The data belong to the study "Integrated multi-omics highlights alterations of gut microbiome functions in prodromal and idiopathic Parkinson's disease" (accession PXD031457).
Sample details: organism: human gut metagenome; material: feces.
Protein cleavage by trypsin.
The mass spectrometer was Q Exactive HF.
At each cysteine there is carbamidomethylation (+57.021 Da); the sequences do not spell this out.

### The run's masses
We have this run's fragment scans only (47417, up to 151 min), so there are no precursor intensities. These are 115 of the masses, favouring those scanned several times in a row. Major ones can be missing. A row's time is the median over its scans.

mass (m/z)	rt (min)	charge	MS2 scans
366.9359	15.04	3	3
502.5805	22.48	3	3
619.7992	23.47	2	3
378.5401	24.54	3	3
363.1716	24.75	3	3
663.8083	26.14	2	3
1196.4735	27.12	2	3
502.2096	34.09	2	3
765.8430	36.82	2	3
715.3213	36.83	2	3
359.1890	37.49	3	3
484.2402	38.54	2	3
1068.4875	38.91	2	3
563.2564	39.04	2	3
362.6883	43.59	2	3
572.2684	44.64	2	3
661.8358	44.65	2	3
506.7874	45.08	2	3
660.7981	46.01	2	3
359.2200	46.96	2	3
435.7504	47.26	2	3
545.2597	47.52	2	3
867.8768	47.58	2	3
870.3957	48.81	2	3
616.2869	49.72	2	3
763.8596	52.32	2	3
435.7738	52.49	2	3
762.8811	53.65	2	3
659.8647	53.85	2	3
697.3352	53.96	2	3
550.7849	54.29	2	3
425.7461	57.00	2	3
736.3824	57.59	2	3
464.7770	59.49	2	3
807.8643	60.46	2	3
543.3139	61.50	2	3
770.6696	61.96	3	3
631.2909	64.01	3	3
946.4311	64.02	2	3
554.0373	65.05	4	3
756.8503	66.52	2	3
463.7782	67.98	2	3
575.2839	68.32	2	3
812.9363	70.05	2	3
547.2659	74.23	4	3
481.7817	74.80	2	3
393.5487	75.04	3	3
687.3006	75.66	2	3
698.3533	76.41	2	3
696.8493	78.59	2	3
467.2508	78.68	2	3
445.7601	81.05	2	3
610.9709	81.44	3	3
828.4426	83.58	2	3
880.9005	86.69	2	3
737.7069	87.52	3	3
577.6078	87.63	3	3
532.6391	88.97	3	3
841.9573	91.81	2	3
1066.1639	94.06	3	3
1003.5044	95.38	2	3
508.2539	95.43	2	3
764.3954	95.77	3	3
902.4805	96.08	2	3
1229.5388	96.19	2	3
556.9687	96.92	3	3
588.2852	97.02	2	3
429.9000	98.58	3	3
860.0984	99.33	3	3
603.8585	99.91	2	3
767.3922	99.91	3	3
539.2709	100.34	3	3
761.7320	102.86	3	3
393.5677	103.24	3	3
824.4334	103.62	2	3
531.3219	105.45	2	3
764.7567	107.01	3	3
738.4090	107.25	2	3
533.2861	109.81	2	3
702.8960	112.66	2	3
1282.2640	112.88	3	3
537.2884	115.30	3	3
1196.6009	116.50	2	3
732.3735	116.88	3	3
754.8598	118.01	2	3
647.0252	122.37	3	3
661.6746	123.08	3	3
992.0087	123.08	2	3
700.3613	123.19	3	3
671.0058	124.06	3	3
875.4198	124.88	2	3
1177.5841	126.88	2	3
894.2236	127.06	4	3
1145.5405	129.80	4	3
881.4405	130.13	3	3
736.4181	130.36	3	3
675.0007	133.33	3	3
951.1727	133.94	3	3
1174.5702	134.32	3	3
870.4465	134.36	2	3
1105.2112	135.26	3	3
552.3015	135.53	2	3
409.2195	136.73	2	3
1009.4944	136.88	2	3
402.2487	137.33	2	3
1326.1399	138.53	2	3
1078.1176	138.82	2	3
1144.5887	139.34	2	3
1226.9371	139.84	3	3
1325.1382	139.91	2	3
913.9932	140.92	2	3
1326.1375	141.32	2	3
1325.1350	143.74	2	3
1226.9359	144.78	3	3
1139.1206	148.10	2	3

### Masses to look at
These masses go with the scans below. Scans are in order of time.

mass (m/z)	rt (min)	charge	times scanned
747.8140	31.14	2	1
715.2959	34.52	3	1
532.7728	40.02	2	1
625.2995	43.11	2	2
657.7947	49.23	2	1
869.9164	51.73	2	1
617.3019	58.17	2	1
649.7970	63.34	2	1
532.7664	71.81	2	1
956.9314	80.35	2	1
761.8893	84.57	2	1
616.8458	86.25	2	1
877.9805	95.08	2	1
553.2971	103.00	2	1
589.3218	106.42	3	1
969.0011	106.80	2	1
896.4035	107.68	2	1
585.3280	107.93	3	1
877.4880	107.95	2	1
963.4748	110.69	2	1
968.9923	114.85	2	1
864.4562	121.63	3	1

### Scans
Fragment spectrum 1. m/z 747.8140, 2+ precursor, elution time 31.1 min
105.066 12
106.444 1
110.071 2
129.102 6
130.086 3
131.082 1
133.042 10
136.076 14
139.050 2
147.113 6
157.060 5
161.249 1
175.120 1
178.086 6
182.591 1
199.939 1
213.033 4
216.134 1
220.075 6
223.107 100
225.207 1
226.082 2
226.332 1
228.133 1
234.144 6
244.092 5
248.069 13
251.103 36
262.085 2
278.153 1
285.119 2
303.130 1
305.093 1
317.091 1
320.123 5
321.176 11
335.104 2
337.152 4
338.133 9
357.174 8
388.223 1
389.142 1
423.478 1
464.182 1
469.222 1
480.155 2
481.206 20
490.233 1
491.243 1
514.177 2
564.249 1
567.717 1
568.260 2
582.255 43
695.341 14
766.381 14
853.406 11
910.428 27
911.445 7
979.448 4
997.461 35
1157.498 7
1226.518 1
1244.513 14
Candidate sequences:
#1 SYSCSGSAITCSSK [0.99]
Peaks accounted for: 129.102 y(1)-H2O, 130.086 y(1)-NH3, 133.042 imm(C(cam)), 136.076 imm(Y), 147.113 y(1), 216.134 y(2)-H2O, 220.075 int SC-CO, 223.107 a(2), 234.144 y(2), 248.069 int SC, 251.103 b(2), 262.085 int TC, 303.130 int SGSA, 305.093 int CSG, 317.091 int SCS-H2O, 320.123 b(3)-H2O, 321.176 y(3), 335.104 int SCS, 338.133 b(3), 464.182 y(4)-NH3, 480.155 b(4)-H2O, 481.206 y(4), 490.233 y(10)-H2O++, 564.249 y(5)-H2O, 582.255 y(5), 695.341 y(6), 766.381 y(7), 853.406 y(8), 910.428 y(9), 979.448 y(10)-H2O, 997.461 y(10), 1157.498 y(11), 1226.518 y(12)-H2O, 1244.513 y(12)

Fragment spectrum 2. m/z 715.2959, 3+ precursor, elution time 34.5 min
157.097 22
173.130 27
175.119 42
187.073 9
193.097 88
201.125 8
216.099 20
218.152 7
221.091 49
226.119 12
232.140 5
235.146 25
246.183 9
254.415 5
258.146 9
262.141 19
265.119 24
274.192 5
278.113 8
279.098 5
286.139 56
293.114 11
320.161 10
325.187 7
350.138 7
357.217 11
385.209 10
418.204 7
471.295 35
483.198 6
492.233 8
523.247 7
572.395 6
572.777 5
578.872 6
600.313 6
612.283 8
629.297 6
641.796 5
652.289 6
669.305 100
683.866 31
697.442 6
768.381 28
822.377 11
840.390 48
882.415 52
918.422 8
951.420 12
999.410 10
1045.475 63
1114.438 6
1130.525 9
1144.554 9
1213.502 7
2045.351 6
Candidate sequences:
#1 GYVYESNCSDQPNHTEDK at M+1 [0.90]
Peaks accounted for: 193.097 a(2), 221.091 b(2), 262.141 y(2), 320.161 b(3), 492.233 y(4), 629.297 y(5), 822.377 y(7)-H2O, 840.390 y(7), 951.420 y(8)-NH3

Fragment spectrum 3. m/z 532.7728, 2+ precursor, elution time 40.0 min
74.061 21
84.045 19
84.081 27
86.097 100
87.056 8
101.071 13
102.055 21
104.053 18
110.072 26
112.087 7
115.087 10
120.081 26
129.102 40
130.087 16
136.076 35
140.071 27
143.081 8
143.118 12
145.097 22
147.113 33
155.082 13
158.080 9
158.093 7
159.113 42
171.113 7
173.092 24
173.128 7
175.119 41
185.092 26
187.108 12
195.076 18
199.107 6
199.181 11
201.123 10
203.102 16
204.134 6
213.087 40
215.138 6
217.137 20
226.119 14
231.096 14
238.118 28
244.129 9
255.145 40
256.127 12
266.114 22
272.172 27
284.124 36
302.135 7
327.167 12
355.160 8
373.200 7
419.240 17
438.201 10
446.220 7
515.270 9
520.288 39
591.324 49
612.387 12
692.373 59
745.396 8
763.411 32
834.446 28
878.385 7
Candidate sequences:
#1 ETAATATFPR [0.99]
Peaks accounted for: 74.061 imm(T), 84.045 imm(E-H2O), 102.055 a(1), 112.087 imm(R-NH3), 120.081 imm(F), 158.093 y(1)-NH3, 175.119 y(1), 203.102 a(2), 213.087 b(2)-H2O, 226.119 int TAA-H2O, 231.096 b(2), 244.129 int TAA, 255.145 y(2)-NH3, 272.172 y(2), 284.124 b(3)-H2O, 302.135 b(3), 355.160 b(4)-H2O, 373.200 y(7)-H2O++, 419.240 y(3), 520.288 y(4), 591.324 y(5), 692.373 y(6), 745.396 y(7)-H2O, 763.411 y(7), 834.446 y(8)

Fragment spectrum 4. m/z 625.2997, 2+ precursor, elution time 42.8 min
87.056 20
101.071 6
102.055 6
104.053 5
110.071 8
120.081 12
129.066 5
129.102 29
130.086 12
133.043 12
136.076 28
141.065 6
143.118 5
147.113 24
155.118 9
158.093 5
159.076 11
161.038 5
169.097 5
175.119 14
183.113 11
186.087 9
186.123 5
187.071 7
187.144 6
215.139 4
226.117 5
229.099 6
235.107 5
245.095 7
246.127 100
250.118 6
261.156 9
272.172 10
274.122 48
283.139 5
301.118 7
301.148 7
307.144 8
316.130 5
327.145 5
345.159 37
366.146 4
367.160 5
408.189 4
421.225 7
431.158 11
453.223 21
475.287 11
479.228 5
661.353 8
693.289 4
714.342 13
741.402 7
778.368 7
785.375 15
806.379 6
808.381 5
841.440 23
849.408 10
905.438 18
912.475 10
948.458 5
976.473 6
Candidate sequences:
#1 CLAPM(+15.99)ADTLNK [0.98]
Peaks accounted for: 87.056 imm(N), 104.053 imm(M), 129.102 y(1)-H2O, 130.086 y(1)-NH3, 133.043 a(1), 147.113 y(1), 159.076 int AD-CO, 169.097 int AP, 187.071 int AD, 187.144 int TL-CO, 215.139 int TL, 245.095 int PM(+15.99), 246.127 a(2), 261.156 y(2), 274.122 b(2), 316.130 int APM(+15.99), 327.145 b(3)-H2O, 345.159 b(3), 421.225 y(8)-CH4SO++, 431.158 int PM(+15.99)AD, 453.223 y(8)++, 475.287 y(4), 661.353 y(6), 808.381 y(7), 841.440 y(8)-CH4SO, 905.438 y(8), 912.475 y(9)-CH4SO, 976.473 y(9)

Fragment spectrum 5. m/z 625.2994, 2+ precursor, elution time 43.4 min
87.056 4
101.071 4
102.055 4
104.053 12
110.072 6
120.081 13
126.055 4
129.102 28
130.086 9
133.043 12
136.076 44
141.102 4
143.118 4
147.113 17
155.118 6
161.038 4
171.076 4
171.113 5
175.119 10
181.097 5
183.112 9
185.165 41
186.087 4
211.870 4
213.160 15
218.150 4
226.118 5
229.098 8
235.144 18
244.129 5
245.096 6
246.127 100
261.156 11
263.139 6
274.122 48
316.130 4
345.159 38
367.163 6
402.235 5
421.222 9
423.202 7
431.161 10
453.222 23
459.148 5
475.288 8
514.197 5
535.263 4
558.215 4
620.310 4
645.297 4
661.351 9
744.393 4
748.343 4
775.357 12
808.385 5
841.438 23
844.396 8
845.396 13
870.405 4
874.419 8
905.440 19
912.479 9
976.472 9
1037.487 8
Same precursor as scan 4. Recurring here: scan 4's y(1), y(2), y(4), y(6), y(7), y(8), y(8)++ and y(9).
Candidate sequences:
#1 CLAPM(+15.99)ADTLNK [0.99]
Peaks accounted for: 87.056 imm(N), 104.053 imm(M), 129.102 y(1)-H2O, 130.086 y(1)-NH3, 133.043 a(1), 147.113 y(1), 244.129 y(2)-NH3, 245.096 int PM(+15.99), 246.127 a(2), 261.156 y(2), 274.122 b(2), 316.130 int APM(+15.99), 345.159 b(3), 421.222 y(8)-CH4SO++, 431.161 int PM(+15.99)AD, 453.222 y(8)++, 475.288 y(4), 661.351 y(6), 744.393 y(7)-CH4SO, 808.385 y(7), 841.438 y(8)-CH4SO, 905.440 y(8), 912.479 y(9)-CH4SO, 976.472 y(9)

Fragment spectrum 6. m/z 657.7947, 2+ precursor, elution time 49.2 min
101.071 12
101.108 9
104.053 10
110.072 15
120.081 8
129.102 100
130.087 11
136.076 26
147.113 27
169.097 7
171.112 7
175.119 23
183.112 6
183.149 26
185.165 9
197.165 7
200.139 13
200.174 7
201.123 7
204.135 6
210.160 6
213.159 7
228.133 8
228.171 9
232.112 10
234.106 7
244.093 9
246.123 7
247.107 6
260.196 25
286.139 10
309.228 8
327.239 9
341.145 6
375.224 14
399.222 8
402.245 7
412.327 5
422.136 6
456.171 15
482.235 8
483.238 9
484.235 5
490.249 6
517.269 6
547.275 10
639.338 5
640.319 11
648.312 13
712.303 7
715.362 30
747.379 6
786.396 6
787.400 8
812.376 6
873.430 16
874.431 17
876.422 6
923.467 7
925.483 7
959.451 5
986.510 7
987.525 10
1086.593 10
Candidate sequences:
#1 QYM(+15.99)EVMDQVR [0.99]
Peaks accounted for: 101.071 a(1), 104.053 imm(M), 136.076 imm(Y), 175.119 y(1), 402.245 y(3), 422.136 b(3)-NH3, 517.269 y(4), 648.312 y(5), 747.379 y(6), 876.422 y(7)

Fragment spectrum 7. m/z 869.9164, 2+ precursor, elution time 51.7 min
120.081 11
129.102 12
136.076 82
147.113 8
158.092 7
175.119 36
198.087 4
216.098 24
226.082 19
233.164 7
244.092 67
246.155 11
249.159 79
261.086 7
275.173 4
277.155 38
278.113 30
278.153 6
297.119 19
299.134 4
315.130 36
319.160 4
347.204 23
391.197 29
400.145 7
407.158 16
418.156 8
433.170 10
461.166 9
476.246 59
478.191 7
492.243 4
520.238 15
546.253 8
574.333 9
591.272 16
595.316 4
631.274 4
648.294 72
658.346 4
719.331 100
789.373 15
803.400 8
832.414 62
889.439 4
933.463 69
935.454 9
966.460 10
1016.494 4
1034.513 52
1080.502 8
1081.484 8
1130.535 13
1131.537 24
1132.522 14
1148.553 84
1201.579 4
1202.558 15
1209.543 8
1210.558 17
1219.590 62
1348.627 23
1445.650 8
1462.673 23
Candidate sequences:
#1 LYNEANTTLAGDETAR [0.99]
Peaks accounted for: 136.076 imm(Y), 158.092 y(1)-NH3, 175.119 y(1), 198.087 int NT-H2O, 216.098 int NT, 226.082 int NE-H2O, 244.092 int NE, 246.155 y(2), 249.159 a(2), 277.155 b(2), 278.113 int YN, 297.119 int NEA-H2O, 315.130 int NEA, 347.204 y(3), 391.197 b(3), 407.158 int YNE, 476.246 y(4), 478.191 int YNEA, 492.243 a(4), 520.238 b(4), 591.272 b(5), 648.294 y(6), 719.331 y(7), 832.414 y(8), 933.463 y(9), 1016.494 y(10)-H2O, 1034.513 y(10), 1131.537 b(11)-NH3, 1148.553 b(11), 1201.579 y(12)-H2O, 1202.558 y(12)-NH3, 1219.590 y(12), 1348.627 y(13), 1445.650 y(14)-NH3, 1462.673 y(14)

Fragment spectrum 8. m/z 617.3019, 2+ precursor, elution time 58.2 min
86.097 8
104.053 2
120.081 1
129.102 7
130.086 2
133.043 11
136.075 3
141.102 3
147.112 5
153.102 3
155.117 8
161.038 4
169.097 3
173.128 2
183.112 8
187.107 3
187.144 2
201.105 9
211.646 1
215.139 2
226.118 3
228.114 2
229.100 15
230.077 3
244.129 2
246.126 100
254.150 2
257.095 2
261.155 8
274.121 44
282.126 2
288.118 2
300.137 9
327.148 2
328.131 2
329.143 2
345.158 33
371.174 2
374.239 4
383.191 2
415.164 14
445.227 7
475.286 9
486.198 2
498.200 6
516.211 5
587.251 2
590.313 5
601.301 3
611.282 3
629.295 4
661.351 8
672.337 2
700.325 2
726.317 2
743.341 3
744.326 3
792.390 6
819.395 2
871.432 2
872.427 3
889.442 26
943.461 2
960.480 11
Relative to scan 5, the neutral mass is about 15.99 Da lighter. Shared peaks include scan 5's b(2), b(3), y(1), y(2), y(4) and y(6). Shifted by that mass, divided by the ion's charge: that scan's y(7) to 792.390, y(8) to 889.442, y(8)++ to 445.227, y(9) to 960.480.
Candidate sequences:
#1 CLAPMADTLNK [0.99]
Peaks accounted for: 86.097 imm(L/I), 104.053 imm(M), 129.102 y(1)-H2O, 130.086 y(1)-NH3, 133.043 a(1), 141.102 int AP-CO, 147.112 y(1), 169.097 int AP, 187.144 int TL-CO, 201.105 int PM-CO, 215.139 int TL, 229.100 int PM, 244.129 y(2)-NH3, 246.126 a(2), 261.155 y(2), 274.121 b(2), 288.118 int ADT, 300.137 int APM, 327.148 b(3)-H2O, 345.158 b(3), 371.174 int APMA, 374.239 y(3), 415.164 int PMAD, 445.227 y(8)++, 475.286 y(4), 516.211 int PMADT, 590.313 y(5), 629.295 int PMADTL, 661.351 y(6), 792.390 y(7), 871.432 y(8)-H2O, 889.442 y(8), 943.461 y(9)-NH3, 960.480 y(9)

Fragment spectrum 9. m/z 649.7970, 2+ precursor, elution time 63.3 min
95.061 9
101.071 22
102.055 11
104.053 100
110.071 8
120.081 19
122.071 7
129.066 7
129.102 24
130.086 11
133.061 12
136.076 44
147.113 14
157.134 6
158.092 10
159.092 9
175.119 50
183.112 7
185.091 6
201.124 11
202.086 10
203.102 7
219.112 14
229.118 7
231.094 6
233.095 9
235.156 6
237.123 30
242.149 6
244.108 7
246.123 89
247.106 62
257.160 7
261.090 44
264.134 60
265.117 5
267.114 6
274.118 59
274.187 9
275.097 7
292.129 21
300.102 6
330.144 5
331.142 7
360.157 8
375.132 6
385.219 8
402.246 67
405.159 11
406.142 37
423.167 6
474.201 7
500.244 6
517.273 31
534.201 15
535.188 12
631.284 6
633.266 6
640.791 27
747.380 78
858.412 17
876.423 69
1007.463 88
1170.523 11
Compared with scan 6, this peptide measures about 16.00 Da lighter. The peaks in common include that scan's y(1), y(3), y(4), y(6) and y(7).
Candidate sequences:
#1 QYMEVMDQVR [0.99]
Peaks accounted for: 101.071 a(1), 102.055 imm(E), 104.053 imm(M), 136.076 imm(Y), 158.092 y(1)-NH3, 175.119 y(1), 201.124 int EV-CO, 229.118 int EV, 233.095 int ME-CO, 257.160 y(2)-NH3, 261.090 int ME, 264.134 a(2), 274.118 b(2)-H2O, 274.187 y(2), 292.129 b(2), 360.157 int MEV, 375.132 int MDQ, 385.219 y(3)-NH3, 402.246 y(3), 405.159 b(3)-H2O, 406.142 b(3)-NH3, 423.167 b(3), 474.201 int VMDQ, 500.244 y(4)-NH3, 517.273 y(4), 534.201 b(4)-H2O, 535.188 b(4)-NH3, 631.284 y(5)-NH3, 633.266 b(5)-H2O, 640.791 precursor-H2O++, 747.380 y(6), 858.412 y(7)-H2O, 876.423 y(7), 1007.463 y(8), 1170.523 y(9)

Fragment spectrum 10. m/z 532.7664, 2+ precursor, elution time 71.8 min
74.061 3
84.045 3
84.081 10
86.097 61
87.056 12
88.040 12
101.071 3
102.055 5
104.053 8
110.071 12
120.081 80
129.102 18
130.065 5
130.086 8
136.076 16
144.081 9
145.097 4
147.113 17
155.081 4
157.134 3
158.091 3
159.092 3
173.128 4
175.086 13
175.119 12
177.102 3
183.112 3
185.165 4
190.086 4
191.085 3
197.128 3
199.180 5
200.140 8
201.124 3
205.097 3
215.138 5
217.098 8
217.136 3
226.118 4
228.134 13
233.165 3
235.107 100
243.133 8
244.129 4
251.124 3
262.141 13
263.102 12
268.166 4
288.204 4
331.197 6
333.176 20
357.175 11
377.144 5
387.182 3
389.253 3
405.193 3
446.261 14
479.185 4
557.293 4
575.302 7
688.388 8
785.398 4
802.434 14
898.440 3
Candidate sequences:
#1 DFNLEIADK [0.99]
Peaks accounted for: 84.045 imm(E-H2O), 84.081 imm(K-NH3), 86.097 imm(L/I), 87.056 imm(N), 88.040 a(1), 102.055 imm(E), 120.081 imm(F), 129.102 y(1)-H2O, 130.086 y(1)-NH3, 147.113 y(1), 200.140 int NL-CO, 215.138 int LE-CO, 228.134 int NL, 235.107 a(2), 243.133 int LE, 244.129 y(2)-H2O, 262.141 y(2), 263.102 b(2), 333.176 y(3), 357.175 int NLE, 377.144 b(3), 446.261 y(4), 557.293 y(5)-H2O, 575.302 y(5), 688.388 y(6), 802.434 y(7)

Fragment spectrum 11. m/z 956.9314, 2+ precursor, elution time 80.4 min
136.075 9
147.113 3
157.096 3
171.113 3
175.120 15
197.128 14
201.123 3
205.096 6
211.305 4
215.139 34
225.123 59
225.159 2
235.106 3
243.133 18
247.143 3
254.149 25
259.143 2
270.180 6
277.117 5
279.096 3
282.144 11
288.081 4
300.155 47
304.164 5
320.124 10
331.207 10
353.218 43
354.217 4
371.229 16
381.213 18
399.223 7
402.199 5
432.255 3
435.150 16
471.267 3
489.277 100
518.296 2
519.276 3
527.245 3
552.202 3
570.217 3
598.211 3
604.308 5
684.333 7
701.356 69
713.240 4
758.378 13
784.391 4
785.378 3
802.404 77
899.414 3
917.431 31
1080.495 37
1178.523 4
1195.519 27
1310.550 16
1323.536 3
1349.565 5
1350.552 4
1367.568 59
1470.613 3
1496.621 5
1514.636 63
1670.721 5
Candidate sequences:
#1 ELGVFGDDYDTPDGTGVR [0.99]
Peaks accounted for: 136.075 imm(Y), 157.096 int GV, 171.113 int LG, 175.120 y(1), 205.096 int FG, 215.139 a(2), 225.123 b(2)-H2O, 243.133 b(2), 247.143 int VF, 270.180 int LGV, 279.096 int DY, 282.144 b(3)-H2O, 288.081 int GDD, 300.155 b(3), 304.164 int GVF, 320.124 int FGD, 331.207 y(3), 371.229 a(4), 381.213 b(4)-H2O, 399.223 b(4), 432.255 y(4), 435.150 int FGDD, 471.267 y(5)-H2O, 489.277 y(5), 527.245 int PDGTGV, 604.308 y(6), 684.333 y(7)-NH3, 701.356 y(7), 784.391 y(8)-H2O, 785.378 y(8)-NH3, 802.404 y(8), 899.414 y(9)-H2O, 917.431 y(9), 1080.495 y(10), 1195.519 y(11), 1310.550 y(12), 1349.565 y(13)-H2O, 1350.552 y(13)-NH3, 1367.568 y(13), 1496.621 y(14)-H2O, 1514.636 y(14), 1670.721 y(16)

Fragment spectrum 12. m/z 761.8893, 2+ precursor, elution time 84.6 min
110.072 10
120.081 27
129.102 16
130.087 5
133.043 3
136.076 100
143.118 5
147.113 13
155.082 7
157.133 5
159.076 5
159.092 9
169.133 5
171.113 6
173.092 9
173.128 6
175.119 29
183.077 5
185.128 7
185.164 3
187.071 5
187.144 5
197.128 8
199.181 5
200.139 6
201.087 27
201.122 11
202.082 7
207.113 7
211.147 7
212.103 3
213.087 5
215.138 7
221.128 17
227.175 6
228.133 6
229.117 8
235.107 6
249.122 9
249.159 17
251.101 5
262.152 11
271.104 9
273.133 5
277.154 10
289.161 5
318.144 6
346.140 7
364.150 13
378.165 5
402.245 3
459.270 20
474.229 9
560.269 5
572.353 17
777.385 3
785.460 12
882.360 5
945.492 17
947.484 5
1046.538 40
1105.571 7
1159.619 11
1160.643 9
Candidate sequences:
#1 EAYLTCNVLGLNR [0.99]
Peaks accounted for: 133.043 imm(C(cam)), 136.076 imm(Y), 143.118 int LG-CO, 171.113 int LG, 173.092 a(2), 175.119 y(1), 183.077 b(2)-H2O, 187.144 int LT-CO, 197.128 int LT-H2O, 200.139 int LN-CO, 201.087 b(2), 207.113 int AY-CO, 215.138 int LT, 228.133 int LN, 235.107 int AY, 249.159 int YL-CO, 277.154 int YL, 289.161 y(2), 346.140 b(3)-H2O, 364.150 b(3), 402.245 y(3), 459.270 y(4), 560.269 b(5)-H2O, 572.353 y(5), 785.460 y(7), 945.492 y(8), 1046.538 y(9), 1159.619 y(10)

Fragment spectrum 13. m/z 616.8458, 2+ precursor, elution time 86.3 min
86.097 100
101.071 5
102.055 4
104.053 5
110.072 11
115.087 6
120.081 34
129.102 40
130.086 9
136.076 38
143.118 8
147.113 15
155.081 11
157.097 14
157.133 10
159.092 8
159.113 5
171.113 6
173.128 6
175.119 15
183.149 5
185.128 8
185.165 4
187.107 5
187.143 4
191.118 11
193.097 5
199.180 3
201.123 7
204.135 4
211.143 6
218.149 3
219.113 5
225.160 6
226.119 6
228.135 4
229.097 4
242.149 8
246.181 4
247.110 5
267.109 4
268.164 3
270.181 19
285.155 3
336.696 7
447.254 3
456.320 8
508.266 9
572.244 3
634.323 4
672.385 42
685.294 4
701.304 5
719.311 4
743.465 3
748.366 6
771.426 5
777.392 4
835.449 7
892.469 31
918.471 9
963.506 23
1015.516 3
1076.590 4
Candidate sequences:
#1 GVLAGYPLDSLK [0.99]
Peaks accounted for: 86.097 imm(L/I), 129.102 a(2), 130.086 y(1)-NH3, 136.076 imm(Y), 147.113 y(1), 157.097 b(2), 157.133 int LA-CO, 173.128 int SL-CO, 183.149 int PL-CO, 185.128 int LA, 201.123 int SL, 211.143 int PL, 242.149 int LAG, 270.181 b(3), 336.696 y(6)++, 672.385 y(6), 771.426 b(8), 835.449 y(7), 892.469 y(8), 963.506 y(9), 1076.590 y(10)

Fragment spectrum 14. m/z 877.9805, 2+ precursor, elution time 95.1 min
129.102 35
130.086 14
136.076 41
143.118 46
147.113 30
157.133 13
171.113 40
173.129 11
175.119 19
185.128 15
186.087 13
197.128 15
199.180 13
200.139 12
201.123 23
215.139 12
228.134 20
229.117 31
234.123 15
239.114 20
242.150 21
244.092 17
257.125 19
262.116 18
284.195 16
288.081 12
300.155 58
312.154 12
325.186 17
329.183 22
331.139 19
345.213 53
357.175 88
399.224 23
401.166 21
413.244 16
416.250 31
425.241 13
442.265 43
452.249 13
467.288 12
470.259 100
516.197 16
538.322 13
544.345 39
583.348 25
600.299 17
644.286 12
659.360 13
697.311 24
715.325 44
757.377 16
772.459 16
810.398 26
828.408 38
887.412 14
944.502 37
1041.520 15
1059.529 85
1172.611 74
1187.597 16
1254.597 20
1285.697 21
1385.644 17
Candidate sequences:
#1 GIIDAILN(+0.98)GDIDKAPTK [0.99]
Peaks accounted for: 129.102 y(1)-H2O, 130.086 y(1)-NH3, 143.118 a(2), 147.113 y(1), 157.133 int AI-CO, 171.113 b(2), 185.128 int AI, 200.139 int KA, 201.123 int ID-CO, 229.117 int ID, 284.195 b(3), 288.081 int N(+0.98)GD, 300.155 int IDA, 345.213 y(3), 399.224 b(4), 401.166 int LN(+0.98)GD, 416.250 y(4), 442.265 a(5), 452.249 b(5)-H2O, 470.259 b(5), 544.345 y(5), 583.348 b(6), 772.459 y(7), 944.502 y(9), 1041.520 y(10)-H2O, 1059.529 y(10), 1172.611 y(11), 1285.697 y(12)

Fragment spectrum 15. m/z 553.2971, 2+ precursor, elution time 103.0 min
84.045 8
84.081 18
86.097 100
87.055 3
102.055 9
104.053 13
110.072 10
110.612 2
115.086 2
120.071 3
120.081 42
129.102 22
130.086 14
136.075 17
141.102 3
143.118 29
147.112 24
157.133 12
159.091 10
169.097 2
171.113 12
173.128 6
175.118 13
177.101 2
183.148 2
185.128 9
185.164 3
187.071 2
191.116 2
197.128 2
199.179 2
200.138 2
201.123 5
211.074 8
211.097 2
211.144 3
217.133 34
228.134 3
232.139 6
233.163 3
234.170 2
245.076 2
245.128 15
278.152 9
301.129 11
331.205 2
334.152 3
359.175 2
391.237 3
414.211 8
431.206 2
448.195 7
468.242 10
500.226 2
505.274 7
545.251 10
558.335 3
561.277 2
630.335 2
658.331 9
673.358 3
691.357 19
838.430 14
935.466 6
Candidate sequences:
#1 VAPFWNLMK [0.99]
Peaks accounted for: 84.081 imm(K-NH3), 86.097 imm(L/I), 87.055 imm(N), 104.053 imm(M), 120.081 imm(F), 129.102 y(1)-H2O, 130.086 y(1)-NH3, 141.102 int AP-CO, 143.118 a(2), 147.112 y(1), 159.091 imm(W), 169.097 int AP, 171.113 b(2), 200.138 int NL-CO, 217.133 int PF-CO, 228.134 int NL, 245.128 int PF, 278.152 y(2), 301.129 int WN, 334.152 int FW, 359.175 int NLM, 391.237 y(3), 414.211 int WNL, 431.206 int PFW, 448.195 int FWN, 468.242 y(7)++, 505.274 y(4), 545.251 int PFWN, 561.277 int FWNL, 658.331 int PFWNL, 691.357 y(5), 838.430 y(6)

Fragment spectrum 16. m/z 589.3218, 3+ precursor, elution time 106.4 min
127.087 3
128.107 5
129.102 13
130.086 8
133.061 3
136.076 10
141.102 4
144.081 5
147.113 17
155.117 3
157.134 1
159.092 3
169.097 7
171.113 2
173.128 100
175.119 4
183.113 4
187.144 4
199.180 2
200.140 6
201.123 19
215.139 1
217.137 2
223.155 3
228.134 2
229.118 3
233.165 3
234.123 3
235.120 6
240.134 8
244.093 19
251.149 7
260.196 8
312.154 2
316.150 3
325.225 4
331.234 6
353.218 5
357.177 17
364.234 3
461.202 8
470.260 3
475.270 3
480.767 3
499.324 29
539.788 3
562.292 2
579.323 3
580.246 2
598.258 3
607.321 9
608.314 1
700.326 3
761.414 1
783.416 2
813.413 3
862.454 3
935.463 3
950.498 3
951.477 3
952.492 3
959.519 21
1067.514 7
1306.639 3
Candidate sequences: no reliable match

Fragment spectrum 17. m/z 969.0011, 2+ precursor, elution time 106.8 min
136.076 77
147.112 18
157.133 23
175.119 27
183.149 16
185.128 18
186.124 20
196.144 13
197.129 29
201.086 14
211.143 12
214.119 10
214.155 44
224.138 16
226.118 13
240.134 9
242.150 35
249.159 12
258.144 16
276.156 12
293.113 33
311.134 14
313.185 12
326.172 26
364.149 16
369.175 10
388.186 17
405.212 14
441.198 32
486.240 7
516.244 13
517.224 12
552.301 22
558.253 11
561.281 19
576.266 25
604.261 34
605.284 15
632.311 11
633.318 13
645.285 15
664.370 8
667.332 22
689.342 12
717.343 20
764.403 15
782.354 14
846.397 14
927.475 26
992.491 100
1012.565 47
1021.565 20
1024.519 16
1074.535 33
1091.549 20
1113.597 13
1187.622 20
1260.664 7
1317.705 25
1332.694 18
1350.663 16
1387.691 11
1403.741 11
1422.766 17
Candidate sequences:
#1 QLYEAGALVPLDDYIEK [0.99]
Peaks accounted for: 136.076 imm(Y), 147.112 y(1), 157.133 int AL-CO, 183.149 int PL-CO, 185.128 int AL, 197.129 int VP, 201.086 int EA, 211.143 int PL, 214.155 a(2), 224.138 b(2)-H2O, 242.150 b(2), 258.144 y(2)-H2O, 276.156 y(2), 293.113 int YE, 313.185 int AGAL, 326.172 int PLD, 364.149 int YEA, 388.186 b(3)-NH3, 405.212 b(3), 441.198 int PLDD, 516.244 b(4)-H2O, 517.224 b(4)-NH3, 552.301 y(4), 604.261 int PLDDY, 605.284 b(5), 645.285 b(6)-NH3, 667.332 y(5), 717.343 int PLDDYI, 782.354 y(6), 992.491 y(8), 1074.535 y(9)-NH3, 1091.549 y(9), 1187.622 y(10)-NH3, 1332.694 y(12), 1403.741 y(13)

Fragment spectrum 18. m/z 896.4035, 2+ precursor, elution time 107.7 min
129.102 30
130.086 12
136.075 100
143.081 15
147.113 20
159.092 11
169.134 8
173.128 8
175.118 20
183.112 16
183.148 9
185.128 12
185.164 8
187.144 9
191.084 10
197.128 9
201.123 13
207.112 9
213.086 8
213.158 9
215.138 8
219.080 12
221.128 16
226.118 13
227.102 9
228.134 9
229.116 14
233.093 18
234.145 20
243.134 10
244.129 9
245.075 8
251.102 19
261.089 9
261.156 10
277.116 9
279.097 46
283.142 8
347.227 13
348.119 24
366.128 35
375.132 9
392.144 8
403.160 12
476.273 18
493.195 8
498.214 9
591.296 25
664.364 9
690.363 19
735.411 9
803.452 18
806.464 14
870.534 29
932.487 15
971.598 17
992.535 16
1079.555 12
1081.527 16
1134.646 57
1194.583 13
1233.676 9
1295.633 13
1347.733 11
Candidate sequences:
#1 YDSMTDFELVDELSK [0.99]
Peaks accounted for: 129.102 y(1)-H2O, 130.086 y(1)-NH3, 136.075 imm(Y), 147.113 y(1), 173.128 int LS-CO, 183.112 int LS-H2O, 185.164 int LV-CO, 191.084 int SM-CO, 201.123 int LS, 213.158 int LV, 215.138 int EL-CO, 219.080 int SM, 233.093 int MT, 234.145 y(2), 243.134 int EL, 245.075 int DE, 251.102 a(2), 261.089 b(2)-H2O, 277.116 int FE, 279.097 b(2), 347.227 y(3), 348.119 b(3)-H2O, 366.128 b(3), 392.144 int DFE, 476.273 y(4), 493.195 int TDFE, 591.296 y(5), 690.363 y(6), 803.452 y(7), 932.487 y(8), 1079.555 y(9), 1194.583 y(10), 1295.633 y(11)

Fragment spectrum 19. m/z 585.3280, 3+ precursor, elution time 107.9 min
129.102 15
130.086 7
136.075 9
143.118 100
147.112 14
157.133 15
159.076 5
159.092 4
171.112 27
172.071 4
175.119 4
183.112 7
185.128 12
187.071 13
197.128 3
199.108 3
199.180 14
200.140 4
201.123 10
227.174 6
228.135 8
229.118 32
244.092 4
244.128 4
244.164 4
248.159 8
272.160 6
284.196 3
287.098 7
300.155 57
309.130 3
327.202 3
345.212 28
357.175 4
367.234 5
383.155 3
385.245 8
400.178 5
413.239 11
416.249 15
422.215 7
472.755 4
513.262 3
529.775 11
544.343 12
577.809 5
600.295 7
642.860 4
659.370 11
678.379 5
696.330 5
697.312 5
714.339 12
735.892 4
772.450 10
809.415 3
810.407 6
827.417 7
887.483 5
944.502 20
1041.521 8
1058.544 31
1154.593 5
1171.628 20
Relative to scan 14, this peptide measures about 0.98 Da lighter. Recurring here: scan 14's b(2), b(3), y(1), y(3), y(4), y(5), y(7) and y(9). Moved by the same mass: that scan's y(10) to 1058.544, y(11) to 1171.628.
Candidate sequences:
#1 GIIDAILNGDIDKAPTK [0.99]
Peaks accounted for: 129.102 y(1)-H2O, 130.086 y(1)-NH3, 143.118 a(2), 147.112 y(1), 157.133 int AI-CO, 159.076 int DA-CO, 171.112 b(2), 172.071 int NG, 185.128 int AI, 187.071 int DA, 199.108 int PT, 199.180 int II-CO, 200.140 int KA, 201.123 int ID-CO, 227.174 int II, 228.135 int LN, 229.118 int ID, 244.128 int DK, 248.159 y(2), 284.196 b(3), 287.098 int NGD, 300.155 int IDA, 327.202 y(3)-H2O, 345.212 y(3), 413.239 int IIDA, 416.249 y(4), 472.755 y(9)++, 529.775 y(10)++, 544.343 y(5), 577.809 y(11)-NH3++, 642.860 y(12)++, 659.370 y(6), 678.379 y(13)++, 735.892 y(14)++, 772.450 y(7), 887.483 y(8), 944.502 y(9), 1041.521 y(10)-NH3, 1058.544 y(10), 1154.593 y(11)-NH3, 1171.628 y(11)

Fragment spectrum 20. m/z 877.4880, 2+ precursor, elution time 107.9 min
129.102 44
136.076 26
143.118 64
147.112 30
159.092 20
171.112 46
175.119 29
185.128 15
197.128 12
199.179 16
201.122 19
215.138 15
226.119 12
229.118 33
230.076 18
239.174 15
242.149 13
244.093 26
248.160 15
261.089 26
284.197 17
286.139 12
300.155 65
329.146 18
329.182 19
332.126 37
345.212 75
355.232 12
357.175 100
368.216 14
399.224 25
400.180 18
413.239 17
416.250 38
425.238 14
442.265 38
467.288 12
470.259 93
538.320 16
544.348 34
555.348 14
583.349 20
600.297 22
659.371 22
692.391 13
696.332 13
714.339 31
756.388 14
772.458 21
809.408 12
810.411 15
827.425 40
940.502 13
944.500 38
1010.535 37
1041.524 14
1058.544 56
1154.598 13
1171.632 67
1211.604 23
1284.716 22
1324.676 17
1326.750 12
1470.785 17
Same neutral mass as scan 19, in a different charge state and at about the same time. The peaks in common include scan 19's y(3), y(4), y(5), y(6), y(7), y(9), y(10) and y(11).
Candidate sequences:
#1 GIIDAILNGDIDKAPTK [0.99]
Peaks accounted for: 129.102 y(1)-H2O, 143.118 a(2), 147.112 y(1), 171.112 b(2), 185.128 int AI, 201.122 int ID-CO, 229.118 int ID, 248.160 y(2), 284.197 b(3), 286.139 int GDI, 300.155 int IDA, 345.212 y(3), 399.224 b(4), 400.180 int LNGD, 413.239 int IIDA, 416.250 y(4), 442.265 a(5), 470.259 b(5), 544.348 y(5), 555.348 a(6), 583.349 b(6), 659.371 y(6), 772.458 y(7), 944.500 y(9), 1041.524 y(10)-NH3, 1058.544 y(10), 1154.598 y(11)-NH3, 1171.632 y(11), 1284.716 y(12), 1470.785 y(14)

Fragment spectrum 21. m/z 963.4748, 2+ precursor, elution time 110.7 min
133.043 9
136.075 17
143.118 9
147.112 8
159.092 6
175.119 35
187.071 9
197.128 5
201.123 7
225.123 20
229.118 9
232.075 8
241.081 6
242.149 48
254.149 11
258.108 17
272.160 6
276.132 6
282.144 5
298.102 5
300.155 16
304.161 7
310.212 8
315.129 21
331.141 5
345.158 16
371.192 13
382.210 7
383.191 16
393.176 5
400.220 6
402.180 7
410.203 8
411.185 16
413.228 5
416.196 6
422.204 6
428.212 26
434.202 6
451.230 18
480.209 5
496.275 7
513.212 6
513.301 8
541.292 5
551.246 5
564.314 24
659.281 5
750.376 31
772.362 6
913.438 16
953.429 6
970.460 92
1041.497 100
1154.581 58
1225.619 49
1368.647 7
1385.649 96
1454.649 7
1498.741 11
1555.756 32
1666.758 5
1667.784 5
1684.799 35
Candidate sequences:
#1 IQEGICALAGYGEIFER [0.99]
Peaks accounted for: 133.043 imm(C(cam)), 136.075 imm(Y), 175.119 y(1), 187.071 int EG, 225.123 b(2)-NH3, 232.075 int CA, 242.149 b(2), 258.108 int QE, 282.144 int EGI-H2O, 300.155 int EGI, 304.161 y(2), 315.129 int QEG, 331.141 int GIC, 345.158 int ICA, 371.192 b(3), 400.220 a(4), 402.180 int GICA, 410.203 b(4)-H2O, 411.185 b(4)-NH3, 416.196 int CALA, 428.212 b(4), 434.202 y(3)-NH3, 451.230 y(3), 513.301 a(5), 541.292 b(5), 564.314 y(4), 750.376 y(6), 772.362 b(7), 913.438 y(7), 953.429 y(8)-NH3, 970.460 y(8), 1041.497 y(9), 1154.581 y(10), 1225.619 y(11), 1385.649 y(12), 1498.741 y(13), 1555.756 y(14), 1667.784 y(15)-NH3, 1684.799 y(15)

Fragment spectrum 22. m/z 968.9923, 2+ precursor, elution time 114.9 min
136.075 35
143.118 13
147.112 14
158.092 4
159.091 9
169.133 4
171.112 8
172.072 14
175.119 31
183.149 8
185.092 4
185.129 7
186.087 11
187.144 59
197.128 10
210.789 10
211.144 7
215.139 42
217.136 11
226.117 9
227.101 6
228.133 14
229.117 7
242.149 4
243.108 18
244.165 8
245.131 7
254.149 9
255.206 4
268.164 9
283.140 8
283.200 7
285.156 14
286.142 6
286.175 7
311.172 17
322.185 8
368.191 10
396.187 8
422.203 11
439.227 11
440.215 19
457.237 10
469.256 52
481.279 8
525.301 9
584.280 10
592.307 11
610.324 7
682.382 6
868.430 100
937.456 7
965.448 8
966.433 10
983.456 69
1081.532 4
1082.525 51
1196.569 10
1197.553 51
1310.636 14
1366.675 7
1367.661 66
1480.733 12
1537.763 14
Candidate sequences:
#1 TLANGLGIDVN(+0.98)GNLDFFR [0.99]
Peaks accounted for: 143.118 int GL-CO, 158.092 y(1)-NH3, 171.112 int GL, 172.072 int NG, 175.119 y(1), 185.129 int LA, 186.087 int AN, 187.144 a(2), 197.128 b(2)-H2O, 215.139 b(2), 228.133 int NL, 229.117 int ID, 243.108 int ANG, 268.164 b(3)-H2O, 285.156 int NGL, 286.142 int GID, 286.175 b(3), 322.185 y(2), 439.227 b(5)-H2O, 440.215 b(5)-NH3, 457.237 b(5), 469.256 y(3), 584.280 y(4), 610.324 b(7)-NH3, 868.430 y(7), 965.448 y(8)-H2O, 966.433 y(8)-NH3, 983.456 y(8), 1082.525 y(9), 1197.553 y(10), 1310.636 y(11), 1367.661 y(12), 1480.733 y(13), 1537.763 y(14)

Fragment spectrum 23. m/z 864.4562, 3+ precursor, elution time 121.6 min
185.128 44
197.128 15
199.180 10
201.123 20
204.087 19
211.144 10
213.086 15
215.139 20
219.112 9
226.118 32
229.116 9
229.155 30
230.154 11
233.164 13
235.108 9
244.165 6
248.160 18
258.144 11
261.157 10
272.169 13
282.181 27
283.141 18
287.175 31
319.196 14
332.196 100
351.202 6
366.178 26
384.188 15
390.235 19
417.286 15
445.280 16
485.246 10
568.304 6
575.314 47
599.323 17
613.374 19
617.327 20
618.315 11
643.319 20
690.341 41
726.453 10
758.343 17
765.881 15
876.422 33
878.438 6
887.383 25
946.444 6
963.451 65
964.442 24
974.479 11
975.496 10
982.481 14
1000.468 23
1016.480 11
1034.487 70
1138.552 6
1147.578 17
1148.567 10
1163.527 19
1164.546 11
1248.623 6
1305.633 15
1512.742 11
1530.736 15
Candidate sequences:
#1 LAFLPALSFTPQGTIASWDGQAATK [0.99]
Peaks accounted for: 185.128 b(2), 197.128 int TI-H2O, 201.123 int LS, 211.144 int LP, 215.139 int TI, 219.112 int AF, 226.118 int PQ, 233.164 int FL-CO, 235.108 int SF, 248.160 y(2), 261.157 int FL, 282.181 int LPA, 283.141 int PQG, 319.196 y(3), 332.196 b(3), 384.188 int TPQG, 390.235 y(4), 417.286 a(4), 445.280 b(4), 568.304 int PQGTIA, 575.314 y(6), 613.374 b(6), 617.327 int PALSFT, 690.341 y(7), 726.453 b(7), 765.881 y(15)++, 876.422 y(8), 963.451 y(9), 1016.480 y(10)-H2O, 1034.487 y(10), 1147.578 y(11), 1248.623 y(12), 1305.633 y(13), 1512.742 y(15)-H2O

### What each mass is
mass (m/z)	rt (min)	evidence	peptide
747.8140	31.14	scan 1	SYSCSGSAITCSSK
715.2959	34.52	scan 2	GYVYESNCSDQPNHTEDK at M+1
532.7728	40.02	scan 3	ETAATATFPR
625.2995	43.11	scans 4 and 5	CLAPM(+15.99)ADTLNK
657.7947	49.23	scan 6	QYM(+15.99)EVMDQVR
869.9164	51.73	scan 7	LYNEANTTLAGDETAR
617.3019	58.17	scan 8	CLAPMADTLNK
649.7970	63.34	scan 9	QYMEVMDQVR
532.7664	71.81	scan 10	DFNLEIADK
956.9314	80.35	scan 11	ELGVFGDDYDTPDGTGVR
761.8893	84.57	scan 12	EAYLTCNVLGLNR
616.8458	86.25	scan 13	GVLAGYPLDSLK
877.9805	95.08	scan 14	GIIDAILN(+0.98)GDIDKAPTK
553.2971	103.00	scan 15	VAPFWNLMK
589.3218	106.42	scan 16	unknown
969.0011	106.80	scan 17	QLYEAGALVPLDDYIEK
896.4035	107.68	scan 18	YDSMTDFELVDELSK
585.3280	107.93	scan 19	GIIDAILNGDIDKAPTK
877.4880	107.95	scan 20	GIIDAILNGDIDKAPTK
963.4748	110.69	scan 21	IQEGICALAGYGEIFER
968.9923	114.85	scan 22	TLANGLGIDVN(+0.98)GNLDFFR
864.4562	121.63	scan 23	LAFLPALSFTPQGTIASWDGQAATK